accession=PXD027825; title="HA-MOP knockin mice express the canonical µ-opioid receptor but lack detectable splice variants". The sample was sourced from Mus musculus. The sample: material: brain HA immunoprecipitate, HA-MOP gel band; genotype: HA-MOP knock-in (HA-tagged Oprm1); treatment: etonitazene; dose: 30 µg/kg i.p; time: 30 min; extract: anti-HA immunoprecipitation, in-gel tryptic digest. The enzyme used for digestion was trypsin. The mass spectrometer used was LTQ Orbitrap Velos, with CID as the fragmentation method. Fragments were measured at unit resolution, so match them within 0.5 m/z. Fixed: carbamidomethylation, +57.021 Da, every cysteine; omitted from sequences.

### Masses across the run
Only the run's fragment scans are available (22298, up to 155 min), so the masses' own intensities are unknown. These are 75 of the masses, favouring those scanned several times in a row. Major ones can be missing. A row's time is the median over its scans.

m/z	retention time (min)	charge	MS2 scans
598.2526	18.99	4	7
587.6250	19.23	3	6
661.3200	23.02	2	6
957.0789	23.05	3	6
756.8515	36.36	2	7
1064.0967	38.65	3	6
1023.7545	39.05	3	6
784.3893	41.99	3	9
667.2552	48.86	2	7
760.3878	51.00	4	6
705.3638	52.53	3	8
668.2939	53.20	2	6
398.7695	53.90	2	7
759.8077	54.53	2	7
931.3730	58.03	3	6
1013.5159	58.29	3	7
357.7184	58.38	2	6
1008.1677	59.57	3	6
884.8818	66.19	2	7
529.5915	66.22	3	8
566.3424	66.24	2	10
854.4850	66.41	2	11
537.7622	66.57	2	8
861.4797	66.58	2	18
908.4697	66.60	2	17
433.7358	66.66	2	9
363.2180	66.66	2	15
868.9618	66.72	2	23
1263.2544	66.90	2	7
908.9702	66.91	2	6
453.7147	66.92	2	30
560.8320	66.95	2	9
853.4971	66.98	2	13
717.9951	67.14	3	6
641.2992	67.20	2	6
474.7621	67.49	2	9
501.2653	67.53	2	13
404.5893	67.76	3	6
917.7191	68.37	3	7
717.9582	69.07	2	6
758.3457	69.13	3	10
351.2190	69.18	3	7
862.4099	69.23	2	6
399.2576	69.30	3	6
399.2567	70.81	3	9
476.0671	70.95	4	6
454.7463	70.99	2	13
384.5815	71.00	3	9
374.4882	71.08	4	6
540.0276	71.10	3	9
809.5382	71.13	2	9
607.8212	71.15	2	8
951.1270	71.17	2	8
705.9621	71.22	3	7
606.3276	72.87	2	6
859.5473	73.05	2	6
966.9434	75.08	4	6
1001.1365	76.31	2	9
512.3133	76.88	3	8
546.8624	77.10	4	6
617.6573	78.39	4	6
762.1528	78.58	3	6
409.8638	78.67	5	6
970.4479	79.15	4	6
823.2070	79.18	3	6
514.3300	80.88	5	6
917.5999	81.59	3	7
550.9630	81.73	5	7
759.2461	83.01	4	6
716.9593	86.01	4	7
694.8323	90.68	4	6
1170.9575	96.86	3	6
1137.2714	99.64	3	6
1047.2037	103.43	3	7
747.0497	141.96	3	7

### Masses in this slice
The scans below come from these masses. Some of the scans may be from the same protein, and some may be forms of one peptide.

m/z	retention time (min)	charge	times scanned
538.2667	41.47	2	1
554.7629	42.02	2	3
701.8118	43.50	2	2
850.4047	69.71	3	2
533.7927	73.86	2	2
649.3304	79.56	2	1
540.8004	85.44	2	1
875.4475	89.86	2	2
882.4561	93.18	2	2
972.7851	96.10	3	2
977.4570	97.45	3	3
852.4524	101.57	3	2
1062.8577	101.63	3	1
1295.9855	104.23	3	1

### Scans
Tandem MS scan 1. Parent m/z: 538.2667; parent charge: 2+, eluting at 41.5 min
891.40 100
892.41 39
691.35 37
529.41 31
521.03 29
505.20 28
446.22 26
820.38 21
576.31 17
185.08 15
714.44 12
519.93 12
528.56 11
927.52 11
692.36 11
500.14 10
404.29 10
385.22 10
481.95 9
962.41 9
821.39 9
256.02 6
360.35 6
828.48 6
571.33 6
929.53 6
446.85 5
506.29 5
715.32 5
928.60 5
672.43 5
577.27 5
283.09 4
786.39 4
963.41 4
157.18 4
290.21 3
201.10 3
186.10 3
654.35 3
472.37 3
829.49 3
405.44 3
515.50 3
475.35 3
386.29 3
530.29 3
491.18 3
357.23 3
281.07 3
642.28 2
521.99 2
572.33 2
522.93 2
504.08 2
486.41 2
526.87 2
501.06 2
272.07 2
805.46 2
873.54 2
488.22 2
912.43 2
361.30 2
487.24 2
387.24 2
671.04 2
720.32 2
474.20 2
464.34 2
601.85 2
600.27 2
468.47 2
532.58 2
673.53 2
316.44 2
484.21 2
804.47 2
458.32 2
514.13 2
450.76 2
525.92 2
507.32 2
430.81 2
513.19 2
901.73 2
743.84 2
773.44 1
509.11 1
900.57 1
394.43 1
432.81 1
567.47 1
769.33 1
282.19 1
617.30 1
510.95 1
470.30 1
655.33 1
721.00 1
Annotated peaks: 290.21 is y2 +E(+14.02)K, 404.29 is y3 +N, 505.20 is y4 +T, 576.31 is y5 +A, 691.35 is y6 +D, 820.38 is y7 +E, 891.40 is y8 +A, 446.22 is y8++, 962.41 is y9 +A, 481.95 is y9++, 185.08 is b2 +LA, 256.02 is b3 +A, 385.22 is b4 +E, 500.14 is b5 +D, 571.33 is b6 +A, 672.43 is b7 +T, 786.39 is b8 +N, 929.53 is b9 +E(+14.02), 272.07 is y2-H2O, 654.35 is b7-H2O, 157.18 is a2, 357.23 is a4, 529.41 is precursor-H2O++, 405.44 is y3 iso1, 501.06 is b5 iso1, 506.29 is y4 iso1, 572.33 is b6 iso1, 577.27 is y5 iso1, 655.33 is b7-H2O iso1, 673.53 is b7 iso1, 692.36 is y6 iso1, 821.39 is y7 iso1, 892.41 is y8 iso1, 963.41 is y9 iso1
Assignment: LAAEDATNE(+14.02)K (strong)

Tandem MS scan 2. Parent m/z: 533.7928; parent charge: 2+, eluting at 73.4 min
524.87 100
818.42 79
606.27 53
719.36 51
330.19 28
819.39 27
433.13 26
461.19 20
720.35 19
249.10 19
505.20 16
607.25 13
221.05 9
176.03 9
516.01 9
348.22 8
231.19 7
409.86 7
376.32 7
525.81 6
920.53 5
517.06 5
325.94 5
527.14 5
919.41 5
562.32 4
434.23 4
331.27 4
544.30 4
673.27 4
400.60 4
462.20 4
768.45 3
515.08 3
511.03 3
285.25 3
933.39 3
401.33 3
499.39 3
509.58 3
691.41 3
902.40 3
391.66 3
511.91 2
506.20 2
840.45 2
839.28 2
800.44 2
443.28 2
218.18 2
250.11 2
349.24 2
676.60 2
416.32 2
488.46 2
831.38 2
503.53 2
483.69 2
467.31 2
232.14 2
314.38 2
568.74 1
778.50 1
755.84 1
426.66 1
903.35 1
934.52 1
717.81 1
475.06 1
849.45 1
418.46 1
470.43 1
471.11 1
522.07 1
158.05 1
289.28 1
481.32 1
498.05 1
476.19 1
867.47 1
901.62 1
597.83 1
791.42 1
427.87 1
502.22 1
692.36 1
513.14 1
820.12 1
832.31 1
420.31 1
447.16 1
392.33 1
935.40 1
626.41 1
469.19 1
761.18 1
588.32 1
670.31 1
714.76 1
Annotated peaks: 218.18 is y2 +AK, 376.32 is y4 +SA, 505.20 is y5 +E, 606.27 is y6 +T, 719.36 is y7 +L, 818.42 is y8 +V, 409.86 is y8++, 919.41 is y9 +T, 249.10 is b2 +FT, 348.22 is b3 +V, 461.19 is b4 +L, 562.32 is b5 +T, 691.41 is b6 +E, 920.53 is b9 +SAA, 800.44 is y8-H2O, 231.19 is b2-H2O, 330.19 is b3-H2O, 443.28 is b4-H2O, 544.30 is b5-H2O, 673.27 is b6-H2O, 221.05 is a2, 433.13 is a4, 524.87 is precursor-H2O++, 462.20 is b4 iso1, 506.20 is y5 iso1, 607.25 is y6 iso1, 692.36 is b6 iso1, 720.35 is y7 iso1, 819.39 is y8 iso1
Assignment: FTVLTESAAK (very strong)

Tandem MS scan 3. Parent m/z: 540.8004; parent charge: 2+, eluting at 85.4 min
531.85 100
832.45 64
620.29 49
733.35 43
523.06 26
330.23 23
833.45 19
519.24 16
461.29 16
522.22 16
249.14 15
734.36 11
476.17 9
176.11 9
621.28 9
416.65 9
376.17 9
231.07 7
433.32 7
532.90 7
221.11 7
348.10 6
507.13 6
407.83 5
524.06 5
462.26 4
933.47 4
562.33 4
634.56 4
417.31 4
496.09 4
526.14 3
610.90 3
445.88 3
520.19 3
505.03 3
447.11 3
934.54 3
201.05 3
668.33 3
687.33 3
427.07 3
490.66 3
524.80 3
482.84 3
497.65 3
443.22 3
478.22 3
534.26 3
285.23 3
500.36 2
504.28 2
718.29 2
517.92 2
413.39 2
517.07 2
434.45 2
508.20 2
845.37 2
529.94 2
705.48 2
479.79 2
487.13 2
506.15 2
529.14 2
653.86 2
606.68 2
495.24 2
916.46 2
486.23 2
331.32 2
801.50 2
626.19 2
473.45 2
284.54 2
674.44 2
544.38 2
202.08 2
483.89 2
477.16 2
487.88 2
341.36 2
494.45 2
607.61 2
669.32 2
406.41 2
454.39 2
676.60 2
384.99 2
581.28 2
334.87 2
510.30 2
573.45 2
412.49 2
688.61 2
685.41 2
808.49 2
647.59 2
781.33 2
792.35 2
Against scan 2, the neutral mass is about 14.02 Da heavier. The peaks in common include that scan's b2, b3, b4, b5 and y4. Moved by the same mass: that scan's b6 to 705.48, y5 to 519.24, y6 to 620.29, y7 to 733.35, y8 to 832.45.
Annotated peaks: 376.17 is y4, 519.24 is y5 +E(+14.02), 620.29 is y6 +T, 733.35 is y7 +L, 832.45 is y8 +V, 416.65 is y8++, 933.47 is y9 +T, 249.14 is b2 +FT, 348.10 is b3 +V, 461.29 is b4 +L, 562.33 is b5 +T, 705.48 is b6 +E(+14.02), 201.05 is y2-NH3, 231.07 is b2-H2O, 330.23 is b3-H2O, 443.22 is b4-H2O, 687.33 is b6-H2O, 845.37 is b8-H2O, 221.11 is a2, 433.32 is a4, 534.26 is a5, 531.85 is precursor-H2O++, 462.26 is b4 iso1, 520.19 is y5 iso1, 621.28 is y6 iso1, 734.36 is y7 iso1, 833.45 is y8 iso1
Assignment: FTVLTE(+14.02)SAAK (strong)

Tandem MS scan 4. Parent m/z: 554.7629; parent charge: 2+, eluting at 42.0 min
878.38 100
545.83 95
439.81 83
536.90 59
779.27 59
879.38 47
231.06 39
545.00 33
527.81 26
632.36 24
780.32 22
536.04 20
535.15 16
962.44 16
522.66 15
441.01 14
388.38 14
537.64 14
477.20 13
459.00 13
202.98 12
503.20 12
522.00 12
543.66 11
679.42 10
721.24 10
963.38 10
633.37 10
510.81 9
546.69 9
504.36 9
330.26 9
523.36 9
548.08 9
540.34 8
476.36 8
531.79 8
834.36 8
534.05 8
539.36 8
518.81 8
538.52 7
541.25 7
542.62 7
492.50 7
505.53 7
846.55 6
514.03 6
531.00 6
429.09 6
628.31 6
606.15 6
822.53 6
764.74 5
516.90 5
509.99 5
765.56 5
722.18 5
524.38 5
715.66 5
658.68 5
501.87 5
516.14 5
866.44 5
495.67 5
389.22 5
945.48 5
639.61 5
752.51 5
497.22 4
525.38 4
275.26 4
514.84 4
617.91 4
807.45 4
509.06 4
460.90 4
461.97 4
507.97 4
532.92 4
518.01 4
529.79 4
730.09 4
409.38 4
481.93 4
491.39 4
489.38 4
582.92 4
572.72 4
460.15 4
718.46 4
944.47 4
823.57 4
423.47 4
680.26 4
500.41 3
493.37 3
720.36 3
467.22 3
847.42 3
Annotated peaks: 275.26 is y2 +QK, 388.38 is y3 +L, 503.20 is y4 +D, 632.36 is y5 +E, 779.27 is y6 +M(+15.99), 878.38 is y7 +V, 439.81 is y7++, 231.06 is b2 +TE, 330.26 is b3 +V, 477.20 is b4 +M(+15.99), 606.15 is b5 +E, 721.24 is b6 +D, 834.36 is b7 +L, 962.44 is b8 +Q, 944.47 is b8-H2O, 202.98 is a2, 545.83 is precursor-H2O++, 389.22 is y3 iso1, 633.37 is y5 iso1, 722.18 is b6 iso1, 780.32 is y6 iso1, 879.38 is y7 iso1, 963.38 is b8 iso1
Assignment: TEVM(+15.99)EDLQK (very strong)

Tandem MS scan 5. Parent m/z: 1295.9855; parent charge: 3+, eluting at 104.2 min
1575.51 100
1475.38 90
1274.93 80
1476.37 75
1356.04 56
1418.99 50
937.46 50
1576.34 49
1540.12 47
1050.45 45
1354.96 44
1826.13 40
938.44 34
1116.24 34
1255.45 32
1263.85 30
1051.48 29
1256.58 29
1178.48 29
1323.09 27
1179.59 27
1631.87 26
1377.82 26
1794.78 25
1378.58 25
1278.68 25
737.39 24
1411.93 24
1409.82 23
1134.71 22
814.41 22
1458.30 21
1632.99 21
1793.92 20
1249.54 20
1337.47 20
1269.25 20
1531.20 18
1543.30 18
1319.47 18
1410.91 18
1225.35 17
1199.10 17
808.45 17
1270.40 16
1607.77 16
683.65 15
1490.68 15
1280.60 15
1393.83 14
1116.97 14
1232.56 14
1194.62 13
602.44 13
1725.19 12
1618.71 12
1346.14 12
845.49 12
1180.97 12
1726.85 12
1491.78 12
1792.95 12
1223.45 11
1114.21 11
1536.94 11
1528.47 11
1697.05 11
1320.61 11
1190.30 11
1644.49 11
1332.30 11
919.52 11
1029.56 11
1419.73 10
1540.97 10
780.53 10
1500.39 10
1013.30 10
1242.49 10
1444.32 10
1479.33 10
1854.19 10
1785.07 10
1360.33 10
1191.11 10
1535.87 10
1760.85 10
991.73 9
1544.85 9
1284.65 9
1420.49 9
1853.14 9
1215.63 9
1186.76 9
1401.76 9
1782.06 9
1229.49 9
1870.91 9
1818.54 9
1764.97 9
Annotated peaks: 602.44 is y6, 814.41 is y8 +PD, 1029.56 is y10 +SK, 1116.24 is y11 +S, 1215.63 is y12 +V, 1792.95 is y17, 1134.71 is y21++, 1255.45 is y23++ +IQ, 1319.47 is y24++ +Q, 1354.96 is y25++ +A, 1418.99 is y26++ +Q, 1475.38 is y27++ +L, 1540.12 is y28++ +E, 1575.51 is y29++ +A, 1631.87 is y30++ +I, 1760.85 is y32++ +EE, 737.39 is b6, 808.45 is b7 +A, 937.46 is b8 +E, 1050.45 is b9 +L, 1178.48 is b10 +Q, 1249.54 is b11 +A, 1490.68 is b13 +QI, 1618.71 is b14 +Q, 1278.68 is b22++, 1536.94 is b27++, 1232.56 is b11-NH3, 938.44 is b8 iso1, 1051.48 is b9 iso1, 1179.59 is b10 iso1, 1491.78 is b13 iso1
Assignment: VHEEEIAELQAQIQYAQISVEM(+15.99)DVSSKPDLSAALK (very strong)

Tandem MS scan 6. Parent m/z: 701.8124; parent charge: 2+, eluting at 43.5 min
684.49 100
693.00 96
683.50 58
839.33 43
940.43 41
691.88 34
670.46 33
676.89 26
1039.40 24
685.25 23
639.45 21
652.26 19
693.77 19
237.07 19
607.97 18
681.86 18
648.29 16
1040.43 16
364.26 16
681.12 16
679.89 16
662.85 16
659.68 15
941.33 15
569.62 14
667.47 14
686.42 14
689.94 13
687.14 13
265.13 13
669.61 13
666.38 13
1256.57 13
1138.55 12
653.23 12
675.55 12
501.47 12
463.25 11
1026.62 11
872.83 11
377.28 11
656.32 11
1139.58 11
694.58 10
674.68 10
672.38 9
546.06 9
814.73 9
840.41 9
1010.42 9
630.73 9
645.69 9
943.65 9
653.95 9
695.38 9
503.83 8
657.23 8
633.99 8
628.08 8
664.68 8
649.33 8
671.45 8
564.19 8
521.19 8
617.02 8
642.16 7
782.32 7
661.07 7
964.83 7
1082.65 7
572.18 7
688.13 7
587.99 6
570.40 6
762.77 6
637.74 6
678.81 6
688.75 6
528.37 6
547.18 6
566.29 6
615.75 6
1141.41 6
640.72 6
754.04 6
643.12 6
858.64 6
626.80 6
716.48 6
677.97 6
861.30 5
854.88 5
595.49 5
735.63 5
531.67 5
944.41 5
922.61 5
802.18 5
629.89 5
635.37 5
Annotated peaks: 377.28 is y3 +N(+0.98)DK, 521.19 is y5 +GS, 782.32 is y7 +NM(+15.99), 839.33 is y8 +G, 940.43 is y9 +T, 1039.40 is y10 +V, 1138.55 is y11 +V, 265.13 is b2 +TY, 364.26 is b3 +V, 463.25 is b4 +V, 564.19 is b5 +T, 1026.62 is b10, 1141.41 is b11 +N(+0.98), 1256.57 is b12 +D, 237.07 is a2, 693.00 is precursor-H2O++, 840.41 is y8 iso1, 941.33 is y9 iso1, 1040.43 is y10 iso1, 1139.58 is y11 iso1
Assignment: TYVVTGNM(+15.99)GSN(+0.98)DK (moderate); alternatively TYVVTGN(+0.98)M(+15.99)GSNDK (very weak)

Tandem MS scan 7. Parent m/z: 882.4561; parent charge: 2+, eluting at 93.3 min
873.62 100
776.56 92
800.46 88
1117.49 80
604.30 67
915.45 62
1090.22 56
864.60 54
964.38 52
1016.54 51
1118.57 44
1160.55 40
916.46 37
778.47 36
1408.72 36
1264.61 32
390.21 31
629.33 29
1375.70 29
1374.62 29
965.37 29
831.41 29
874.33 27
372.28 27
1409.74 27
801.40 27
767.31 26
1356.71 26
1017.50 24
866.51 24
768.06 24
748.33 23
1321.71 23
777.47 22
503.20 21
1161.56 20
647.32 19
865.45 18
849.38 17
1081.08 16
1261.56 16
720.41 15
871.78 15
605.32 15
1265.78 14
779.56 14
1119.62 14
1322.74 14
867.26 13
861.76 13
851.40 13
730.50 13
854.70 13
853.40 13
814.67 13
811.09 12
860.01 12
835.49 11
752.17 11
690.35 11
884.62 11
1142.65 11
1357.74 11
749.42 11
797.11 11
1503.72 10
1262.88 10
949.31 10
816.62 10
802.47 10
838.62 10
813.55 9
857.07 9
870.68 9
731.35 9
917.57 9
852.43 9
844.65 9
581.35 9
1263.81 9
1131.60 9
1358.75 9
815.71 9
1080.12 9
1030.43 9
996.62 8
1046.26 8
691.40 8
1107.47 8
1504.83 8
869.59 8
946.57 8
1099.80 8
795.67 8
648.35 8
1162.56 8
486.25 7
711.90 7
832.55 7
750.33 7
Annotated peaks: 390.21 is y3 +ENK, 503.20 is y4 +I, 604.30 is y5 +T, 800.46 is y7 +PV, 915.45 is y8 +D, 1016.54 is y9 +T, 1117.49 is y10 +T, 1264.61 is y11 +F, 1321.71 is y12 +G, 1408.72 is y13 +S, 776.56 is y14++ +E(+14.02), 647.32 is b6, 748.33 is b7 +T, 849.38 is b8 +T, 964.38 is b9 +D, 1160.55 is b11 +PV, 1261.56 is b12 +T, 1374.62 is b13 +I, 1503.72 is b14 +E, 486.25 is y4-NH3, 629.33 is b6-H2O, 831.41 is b8-H2O, 946.57 is b9-H2O, 1356.71 is b13-H2O, 720.41 is a7, 873.62 is precursor-H2O++, 605.32 is y5 iso1, 648.35 is b6 iso1, 749.42 is b7 iso1, 801.40 is y7 iso1, 832.55 is b8-H2O iso1, 916.46 is y8 iso1, 965.37 is b9 iso1, 1017.50 is y9 iso1, 1118.57 is y10 iso1, 1161.56 is b11 iso1, 1265.78 is y11 iso1, 1322.74 is y12 iso1, 1357.74 is b13-H2O iso1, 1375.70 is b13 iso1, 1409.74 is y13 iso1, 1504.83 is b14 iso1
Assignment: LVE(+14.02)SGFTTDPVTIENK (strong)

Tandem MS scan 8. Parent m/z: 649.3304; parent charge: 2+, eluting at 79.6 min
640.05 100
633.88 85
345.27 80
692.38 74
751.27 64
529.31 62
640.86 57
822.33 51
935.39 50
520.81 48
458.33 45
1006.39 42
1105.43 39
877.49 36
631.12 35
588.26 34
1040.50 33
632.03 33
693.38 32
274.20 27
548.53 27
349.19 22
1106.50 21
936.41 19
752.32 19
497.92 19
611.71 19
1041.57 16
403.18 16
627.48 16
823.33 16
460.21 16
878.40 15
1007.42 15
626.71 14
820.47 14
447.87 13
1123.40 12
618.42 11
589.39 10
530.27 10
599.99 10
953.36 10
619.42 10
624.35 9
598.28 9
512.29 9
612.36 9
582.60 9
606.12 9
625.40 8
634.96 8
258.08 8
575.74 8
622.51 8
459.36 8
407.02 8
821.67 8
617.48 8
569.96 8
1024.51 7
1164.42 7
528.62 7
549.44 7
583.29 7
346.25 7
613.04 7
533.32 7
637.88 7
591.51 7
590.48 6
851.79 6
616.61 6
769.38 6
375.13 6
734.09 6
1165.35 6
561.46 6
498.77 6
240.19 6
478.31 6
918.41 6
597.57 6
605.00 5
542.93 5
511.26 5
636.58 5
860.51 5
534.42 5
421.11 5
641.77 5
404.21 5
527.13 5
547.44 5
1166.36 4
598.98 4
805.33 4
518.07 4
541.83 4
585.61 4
Annotated peaks: 274.20 is y2 +VR, 345.27 is y3 +A, 458.33 is y4 +L, 529.31 is y5 +A, 692.38 is y6 +Y, 820.47 is y7 +Q, 877.49 is y8 +G, 1040.50 is y9 +Y, 520.81 is y9++, 258.08 is b2 +EQ, 421.11 is b3 +Y, 478.31 is b4 +G, 606.12 is b5 +Q, 769.38 is b6 +Y, 953.36 is b8 +AL, 1024.51 is b9 +A, 1123.40 is b10 +V, 512.29 is y5-NH3, 860.51 is y8-NH3, 240.19 is b2-H2O, 403.18 is b3-H2O, 460.21 is b4-H2O, 588.26 is b5-H2O, 751.27 is b6-H2O, 822.33 is b7-H2O, 935.39 is b8-H2O, 640.05 is precursor-H2O++, 459.36 is y4 iso1, 530.27 is y5 iso1, 589.39 is b5-H2O iso1, 693.38 is y6 iso1, 878.40 is y8 iso1, 1041.57 is y9 iso1
Assignment: EQYGQYALAVR (very strong)

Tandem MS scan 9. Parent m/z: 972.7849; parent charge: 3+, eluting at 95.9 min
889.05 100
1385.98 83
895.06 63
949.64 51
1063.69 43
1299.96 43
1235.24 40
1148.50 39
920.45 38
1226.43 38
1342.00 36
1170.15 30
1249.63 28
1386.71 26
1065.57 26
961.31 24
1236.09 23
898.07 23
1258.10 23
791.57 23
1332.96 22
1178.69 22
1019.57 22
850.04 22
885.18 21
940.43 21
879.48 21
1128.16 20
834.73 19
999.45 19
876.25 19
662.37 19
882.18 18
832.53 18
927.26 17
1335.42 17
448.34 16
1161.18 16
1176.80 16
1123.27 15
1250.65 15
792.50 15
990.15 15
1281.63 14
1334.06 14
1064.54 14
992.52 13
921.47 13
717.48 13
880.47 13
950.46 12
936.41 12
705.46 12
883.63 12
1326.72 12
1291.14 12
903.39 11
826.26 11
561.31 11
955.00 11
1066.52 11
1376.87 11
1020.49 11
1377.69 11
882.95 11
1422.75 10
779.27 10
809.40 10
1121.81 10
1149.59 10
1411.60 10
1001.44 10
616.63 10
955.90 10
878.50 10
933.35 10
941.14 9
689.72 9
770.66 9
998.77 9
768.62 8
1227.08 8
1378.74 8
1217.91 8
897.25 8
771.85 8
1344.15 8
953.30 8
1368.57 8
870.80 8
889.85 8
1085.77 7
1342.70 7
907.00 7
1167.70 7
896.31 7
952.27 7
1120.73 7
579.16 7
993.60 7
Annotated peaks: 448.34 is y4, 561.31 is y5 +I, 662.37 is y6 +T, 791.57 is y7 +E, 920.45 is y8 +E, 1019.57 is y9 +V, 1148.50 is y10 +E, 1249.63 is y11 +T, 1342.00 is y23++, 895.06 is y23+++, 1281.63 is b11, 885.18 is b15++, 949.64 is b16++ +E, 1063.69 is b18++ +VE, 1128.16 is b19++ +E, 1178.69 is b20++ +T, 1235.24 is b21++ +I, 1299.96 is b22++ +E, 1385.98 is b24++ +AT, 1085.77 is y19-H2O++, 921.47 is y8 iso1, 1020.49 is y9 iso1, 1149.59 is y10 iso1, 1250.65 is y11 iso1
Assignment: SFPAYYTSHVQEEQTEVEETIEATK (very strong)

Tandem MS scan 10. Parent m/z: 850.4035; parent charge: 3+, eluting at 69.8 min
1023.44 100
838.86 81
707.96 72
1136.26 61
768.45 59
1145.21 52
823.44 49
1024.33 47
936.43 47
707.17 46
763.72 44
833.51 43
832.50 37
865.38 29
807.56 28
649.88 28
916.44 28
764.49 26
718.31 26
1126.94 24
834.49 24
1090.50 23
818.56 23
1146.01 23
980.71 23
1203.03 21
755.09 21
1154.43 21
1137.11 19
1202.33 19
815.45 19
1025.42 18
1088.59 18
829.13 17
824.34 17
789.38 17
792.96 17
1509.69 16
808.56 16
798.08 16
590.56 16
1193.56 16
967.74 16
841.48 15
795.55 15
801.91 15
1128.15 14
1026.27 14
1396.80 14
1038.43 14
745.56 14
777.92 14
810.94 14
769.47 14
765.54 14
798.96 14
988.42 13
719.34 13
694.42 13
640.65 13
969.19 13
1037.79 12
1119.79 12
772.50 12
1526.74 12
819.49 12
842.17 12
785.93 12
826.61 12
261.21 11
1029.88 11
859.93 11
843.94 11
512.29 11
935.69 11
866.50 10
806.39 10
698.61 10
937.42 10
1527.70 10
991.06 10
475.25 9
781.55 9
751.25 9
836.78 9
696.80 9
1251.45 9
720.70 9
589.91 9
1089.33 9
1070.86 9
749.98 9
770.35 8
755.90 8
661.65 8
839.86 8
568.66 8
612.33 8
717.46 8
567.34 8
Annotated peaks: 261.21 is y2 +NK, 475.25 is y4 +TI, 718.31 is y6 +QD, 865.38 is y7 +M(+15.99), 936.43 is y8 +A, 1023.44 is y9 +S, 512.29 is y9++, 1090.50 is y19++, 1154.43 is y20++ +Q, 612.33 is b5, 649.88 is b11++, 707.17 is b12++ +D, 1526.74 is b13 +I, 763.72 is b13++, 807.56 is b14++ +S, 916.44 is b16++ +AM(+15.99), 980.71 is b17++ +Q, 1038.43 is b18++ +D, 1088.59 is b19++ +T, 1145.21 is b20++ +I, 1136.26 is b20-H2O++, 866.50 is y7 iso1, 937.42 is y8 iso1, 1024.33 is y9 iso1, 1527.70 is b13 iso1
Assignment: QLQELEDKQN(+0.98)ADISAM(+15.99)QDTINK (weak); alternatively QLQELEDKQ(+0.98)NADISAM(+15.99)QDTINK (very weak)

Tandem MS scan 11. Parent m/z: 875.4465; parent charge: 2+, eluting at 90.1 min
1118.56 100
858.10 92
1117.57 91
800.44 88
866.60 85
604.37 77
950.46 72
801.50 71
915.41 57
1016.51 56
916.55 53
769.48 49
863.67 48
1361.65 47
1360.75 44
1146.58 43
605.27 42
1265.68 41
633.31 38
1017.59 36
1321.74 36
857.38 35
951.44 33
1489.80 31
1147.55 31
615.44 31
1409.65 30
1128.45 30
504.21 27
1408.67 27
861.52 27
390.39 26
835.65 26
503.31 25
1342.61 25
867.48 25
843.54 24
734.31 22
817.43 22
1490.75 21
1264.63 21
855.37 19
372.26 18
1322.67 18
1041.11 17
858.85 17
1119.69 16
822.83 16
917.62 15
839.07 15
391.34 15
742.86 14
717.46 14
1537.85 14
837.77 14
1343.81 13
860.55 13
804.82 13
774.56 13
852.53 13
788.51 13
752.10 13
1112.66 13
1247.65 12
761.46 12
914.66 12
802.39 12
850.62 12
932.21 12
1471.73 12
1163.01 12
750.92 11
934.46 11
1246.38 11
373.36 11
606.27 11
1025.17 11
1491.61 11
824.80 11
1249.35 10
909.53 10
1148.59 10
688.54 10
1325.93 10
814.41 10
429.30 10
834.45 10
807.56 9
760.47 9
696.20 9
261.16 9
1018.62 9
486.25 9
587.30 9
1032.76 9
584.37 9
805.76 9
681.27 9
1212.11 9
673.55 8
Relative to scan 7, the neutral mass is about 14.02 Da lighter. Shared peaks include scan 7's y5, y7, y8, y9, y10, y11, y12 and y13. Shifted by that mass: scan 7's b6 to 633.31, b7 to 734.31, b9 to 950.46, b11 to 1146.58, b12 to 1247.65.
Annotated peaks: 261.16 is y2 +NK, 503.31 is y4 +IE, 604.37 is y5 +T, 800.44 is y7 +PV, 915.41 is y8 +D, 1016.51 is y9 +T, 1117.57 is y10 +T, 1264.63 is y11 +F, 1321.74 is y12 +G, 1408.67 is y13 +S, 1537.85 is y14 +E, 769.48 is y14++, 429.30 is b4, 486.25 is b5 +G, 633.31 is b6 +F, 734.31 is b7 +T, 950.46 is b9 +TD, 1146.58 is b11 +PV, 1247.65 is b12 +T, 1360.75 is b13 +I, 1489.80 is b14 +E, 587.30 is y5-NH3, 817.43 is b8-H2O, 1342.61 is b13-H2O, 1471.73 is b14-H2O, 866.60 is precursor-H2O++, 951.44 is b9 iso1, 1017.59 is y9 iso1, 1147.55 is b11 iso1, 1322.67 is y12 iso1, 1343.81 is b13-H2O iso1, 1361.65 is b13 iso1, 1490.75 is b14 iso1
Assignment: LVESGFTTDPVTIENK (very strong)

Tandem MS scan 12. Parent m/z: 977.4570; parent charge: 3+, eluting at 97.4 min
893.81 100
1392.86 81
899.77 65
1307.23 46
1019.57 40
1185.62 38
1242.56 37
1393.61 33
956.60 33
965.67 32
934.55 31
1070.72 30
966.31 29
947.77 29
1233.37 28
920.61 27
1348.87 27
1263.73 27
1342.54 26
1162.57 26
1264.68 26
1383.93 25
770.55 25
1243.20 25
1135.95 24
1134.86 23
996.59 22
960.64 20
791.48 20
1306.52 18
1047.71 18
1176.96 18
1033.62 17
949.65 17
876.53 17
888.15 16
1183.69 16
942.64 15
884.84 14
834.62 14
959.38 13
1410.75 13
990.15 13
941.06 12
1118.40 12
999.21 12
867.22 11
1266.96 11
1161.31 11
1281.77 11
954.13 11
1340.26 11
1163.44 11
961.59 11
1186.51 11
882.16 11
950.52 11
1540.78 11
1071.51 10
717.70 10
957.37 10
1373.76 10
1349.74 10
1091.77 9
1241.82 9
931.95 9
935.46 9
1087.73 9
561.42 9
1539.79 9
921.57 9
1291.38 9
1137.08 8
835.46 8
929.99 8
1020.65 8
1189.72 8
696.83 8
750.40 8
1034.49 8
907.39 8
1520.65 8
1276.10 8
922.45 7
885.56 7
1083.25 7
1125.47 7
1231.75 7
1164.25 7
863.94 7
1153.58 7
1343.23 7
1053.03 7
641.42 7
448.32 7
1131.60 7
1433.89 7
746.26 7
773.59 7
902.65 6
Annotated peaks: 448.32 is y4, 561.42 is y5 +I, 791.48 is y7 +ET, 934.55 is y8 +E(+14.02), 1033.62 is y9 +V, 1162.57 is y10 +E, 1263.73 is y11 +T, 1520.65 is y13 +EQ, 1348.87 is y23++, 899.77 is y23+++, 1153.58 is b10, 1281.77 is b11 +Q, 641.42 is b11++, 1410.75 is b12 +E, 1539.79 is b13 +E, 770.55 is b13++, 834.62 is b14++ +Q, 884.84 is b15++ +T, 949.65 is b16++ +E, 1070.72 is b18++ +VE(+14.02), 1185.62 is b20++ +ET, 1242.56 is b21++ +I, 1306.52 is b22++ +E, 1342.54 is b23++ +A, 1392.86 is b24++ +T, 773.59 is y7-H2O, 696.83 is y12++ or b12-H2O++, 935.46 is y8 iso1, 1034.49 is y9 iso1, 1163.44 is y10 iso1, 1540.78 is b13 iso1
Assignment: SFPAYYTSHVQEEQTEVE(+14.02)ETIEATK (weak); alternatively SFPAYYTSHVQEEQTE(+14.02)VEETIEATK (weak)

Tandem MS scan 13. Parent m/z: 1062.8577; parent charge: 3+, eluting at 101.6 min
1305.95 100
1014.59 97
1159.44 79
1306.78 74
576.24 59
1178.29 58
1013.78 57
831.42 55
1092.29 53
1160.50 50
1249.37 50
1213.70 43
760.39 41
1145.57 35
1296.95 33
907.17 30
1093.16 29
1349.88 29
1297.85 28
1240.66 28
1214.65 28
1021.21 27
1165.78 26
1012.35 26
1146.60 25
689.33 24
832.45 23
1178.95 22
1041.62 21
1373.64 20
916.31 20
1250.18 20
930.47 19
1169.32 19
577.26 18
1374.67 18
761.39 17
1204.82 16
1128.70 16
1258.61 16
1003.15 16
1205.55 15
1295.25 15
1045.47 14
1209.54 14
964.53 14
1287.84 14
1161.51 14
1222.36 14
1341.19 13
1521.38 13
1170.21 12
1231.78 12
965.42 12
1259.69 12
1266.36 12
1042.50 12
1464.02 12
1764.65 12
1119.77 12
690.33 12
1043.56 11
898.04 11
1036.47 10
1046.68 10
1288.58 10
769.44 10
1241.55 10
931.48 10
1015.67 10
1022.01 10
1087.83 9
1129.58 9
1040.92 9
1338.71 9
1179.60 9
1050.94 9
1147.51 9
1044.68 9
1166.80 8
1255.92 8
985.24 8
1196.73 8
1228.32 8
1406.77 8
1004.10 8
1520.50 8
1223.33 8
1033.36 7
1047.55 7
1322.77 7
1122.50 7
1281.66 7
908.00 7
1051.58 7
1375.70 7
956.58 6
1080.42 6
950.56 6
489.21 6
Annotated peaks: 489.21 is y4, 576.24 is y5 +S, 689.33 is y6 +I, 760.39 is y7 +A, 831.42 is y8 +A, 930.47 is y9 +V, 1145.57 is y11 +SQ, 1258.61 is y12 +L, 1373.64 is y13 +D, 1013.78 is y19++, 1087.83 is y20++ +M(+15.99), 1012.35 is b10, 1159.44 is b11 +M(+15.99), 907.17 is b17++, 964.53 is b18++ +D, 1021.21 is b19++ +L, 1128.70 is b21++ +SQ, 1178.29 is b22++ +V, 1213.70 is b23++ +A, 1249.37 is b24++ +A, 1305.95 is b25++ +I, 1520.50 is b29++, 956.58 is y18-H2O++, 898.04 is b17-H2O++, 1240.66 is y12-H2O or b24-NH3++, 577.26 is y5 iso1, 690.33 is y6 iso1, 761.39 is y7 iso1, 832.45 is y8 iso1, 931.48 is y9 iso1, 1146.60 is y11 iso1, 1160.50 is b11 iso1, 1374.67 is y13 iso1
Assignment: RSYSSSSGSLM(+15.99)PSLENLDLSQVAAISNDLK with an M+1 precursor (moderate); alternatively RSYSSSSGSLM(+15.99)PSLENLDLSQ(+0.98)VAAISNDLK (very weak)

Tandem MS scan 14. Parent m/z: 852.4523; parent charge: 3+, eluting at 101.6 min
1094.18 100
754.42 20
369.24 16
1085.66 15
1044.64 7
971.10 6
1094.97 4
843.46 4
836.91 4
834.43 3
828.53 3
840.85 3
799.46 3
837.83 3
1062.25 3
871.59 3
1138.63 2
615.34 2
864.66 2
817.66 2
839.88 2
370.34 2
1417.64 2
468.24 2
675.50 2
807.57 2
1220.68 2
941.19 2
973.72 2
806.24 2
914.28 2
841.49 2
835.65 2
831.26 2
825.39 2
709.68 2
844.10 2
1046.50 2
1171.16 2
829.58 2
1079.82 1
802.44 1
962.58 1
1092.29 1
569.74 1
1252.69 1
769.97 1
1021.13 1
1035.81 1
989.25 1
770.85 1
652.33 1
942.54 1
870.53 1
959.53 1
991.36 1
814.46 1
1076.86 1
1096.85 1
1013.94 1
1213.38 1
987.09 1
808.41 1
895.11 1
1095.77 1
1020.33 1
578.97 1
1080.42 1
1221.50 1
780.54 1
Annotated peaks: 369.24 is y3 +PPR, 615.34 is y5 +FV, 828.53 is y7 +NV, 843.46 is b8, 864.66 is b16++, 971.10 is b18++ +NV, 1044.64 is b19++ +F, 1094.18 is b20++ +V, 754.42 is b7-H2O, 370.34 is y3 iso1, 829.58 is y7 iso1
Assignment: DLHVPIPAVAE(+14.02)M(+15.99)NPNVNVFVPPR (strong)

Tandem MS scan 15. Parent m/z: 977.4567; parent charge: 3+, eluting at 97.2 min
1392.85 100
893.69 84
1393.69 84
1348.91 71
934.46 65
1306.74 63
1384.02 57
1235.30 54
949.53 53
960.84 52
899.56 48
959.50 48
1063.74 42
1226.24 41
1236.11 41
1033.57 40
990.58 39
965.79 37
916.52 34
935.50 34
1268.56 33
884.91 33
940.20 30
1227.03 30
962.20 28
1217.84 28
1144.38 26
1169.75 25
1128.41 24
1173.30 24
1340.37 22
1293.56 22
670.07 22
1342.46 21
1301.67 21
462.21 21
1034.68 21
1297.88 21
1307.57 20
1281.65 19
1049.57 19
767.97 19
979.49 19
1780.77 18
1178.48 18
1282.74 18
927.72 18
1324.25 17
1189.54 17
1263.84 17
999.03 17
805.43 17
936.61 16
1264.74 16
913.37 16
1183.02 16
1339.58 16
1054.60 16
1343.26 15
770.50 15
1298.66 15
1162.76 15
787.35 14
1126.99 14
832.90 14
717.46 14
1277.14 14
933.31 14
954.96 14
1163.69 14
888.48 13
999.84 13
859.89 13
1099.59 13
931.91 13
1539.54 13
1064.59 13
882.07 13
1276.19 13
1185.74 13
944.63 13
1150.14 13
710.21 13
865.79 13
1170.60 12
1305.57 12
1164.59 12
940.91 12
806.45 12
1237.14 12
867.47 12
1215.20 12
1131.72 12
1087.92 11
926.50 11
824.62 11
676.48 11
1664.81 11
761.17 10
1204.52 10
Compared with scan 9, the neutral mass is about 14.02 Da heavier. The peaks in common include scan 9's b11, b15++, b16++, b18++, b20++ and b21++. Moved by the same mass, divided by the ion's charge: that scan's b22++ to 1306.74, b24++ to 1392.85, y4 to 462.21, y6 to 676.48, y7 to 805.43.
Annotated peaks: 462.21 is y4, 676.48 is y6 +TI, 805.43 is y7 +E, 934.46 is y8 +E, 1033.57 is y9 +V, 1162.76 is y10 +E, 761.17 is y13++ +EQT, 1183.02 is y20++, 1348.91 is y23++ +PAY, 899.56 is y23+++, 1281.65 is b11, 1539.54 is b13 +EE, 770.50 is b13++, 884.91 is b15++ +QT, 949.53 is b16++ +E, 1063.74 is b18++ +VE, 1178.48 is b20++ +ET, 1235.30 is b21++ +I, 1306.74 is b22++ +E(+14.02), 1342.46 is b23++ +A, 1392.85 is b24++ +T, 1226.24 is b21-H2O++, 1054.60 is b9 or b18-H2O++, 935.50 is y8 iso1, 1034.68 is y9 iso1, 1282.74 is b11 iso1
Assignment: SFPAYYTSHVQEEQTEVEETIE(+14.02)ATK (strong)

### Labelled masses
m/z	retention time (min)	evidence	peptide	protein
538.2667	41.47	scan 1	LAAEDATNE(+14.02)K	Nefl
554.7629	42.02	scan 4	TEVM(+15.99)EDLQK	Sik3
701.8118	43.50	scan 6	TYVVTGNM(+15.99)GSN(+0.98)DK (site uncertain)	DSG1 of Homo sapiens, a contaminant
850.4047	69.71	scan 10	QLQELEDKQN(+0.98)ADISAM(+15.99)QDTINK (site uncertain)	Nefl
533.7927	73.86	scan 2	FTVLTESAAK	Nefl
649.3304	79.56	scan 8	EQYGQYALAVR	DSG1 of Homo sapiens, a contaminant
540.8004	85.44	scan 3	FTVLTE(+14.02)SAAK	Nefl
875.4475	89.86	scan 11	LVESGFTTDPVTIENK	Ighm
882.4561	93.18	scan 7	LVE(+14.02)SGFTTDPVTIENK	Ighm
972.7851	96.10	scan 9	SFPAYYTSHVQEEQTEVEETIEATK	Nefl
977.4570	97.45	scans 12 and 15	SFPAYYTSHVQEEQTEVEETIE(+14.02)ATK	Nefl
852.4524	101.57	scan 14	DLHVPIPAVAE(+14.02)M(+15.99)NPNVNVFVPPR	Ighm
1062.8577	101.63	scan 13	RSYSSSSGSLM(+15.99)PSLENLDLSQVAAISNDLK with an M+1 precursor (modification uncertain)	Nefl
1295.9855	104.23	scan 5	VHEEEIAELQAQIQYAQISVEM(+15.99)DVSSKPDLSAALK	Nefl

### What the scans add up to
- Scans 1, 2, 3, 5, 9, 10, 12, 13 and 15: 6 peptides of Neurofilament light polypeptide (Nefl, P08551). These scans cover residues 55-84, 148-157, 226-260, 285-294, 333-354 and 439-463 of its 543 residues.
- Scans 6 and 8: 2 peptides of Desmoglein-1 (DSG1, Q02413, Homo sapiens), a common contaminant. These scans cover residues 228-238 and 391-403 of its 1049 residues.
- Scans 7, 11 and 14: 2 peptides of Immunoglobulin heavy constant mu (Ighm, P01872). These scans cover residues 98-120 and 155-170 of its 454 residues.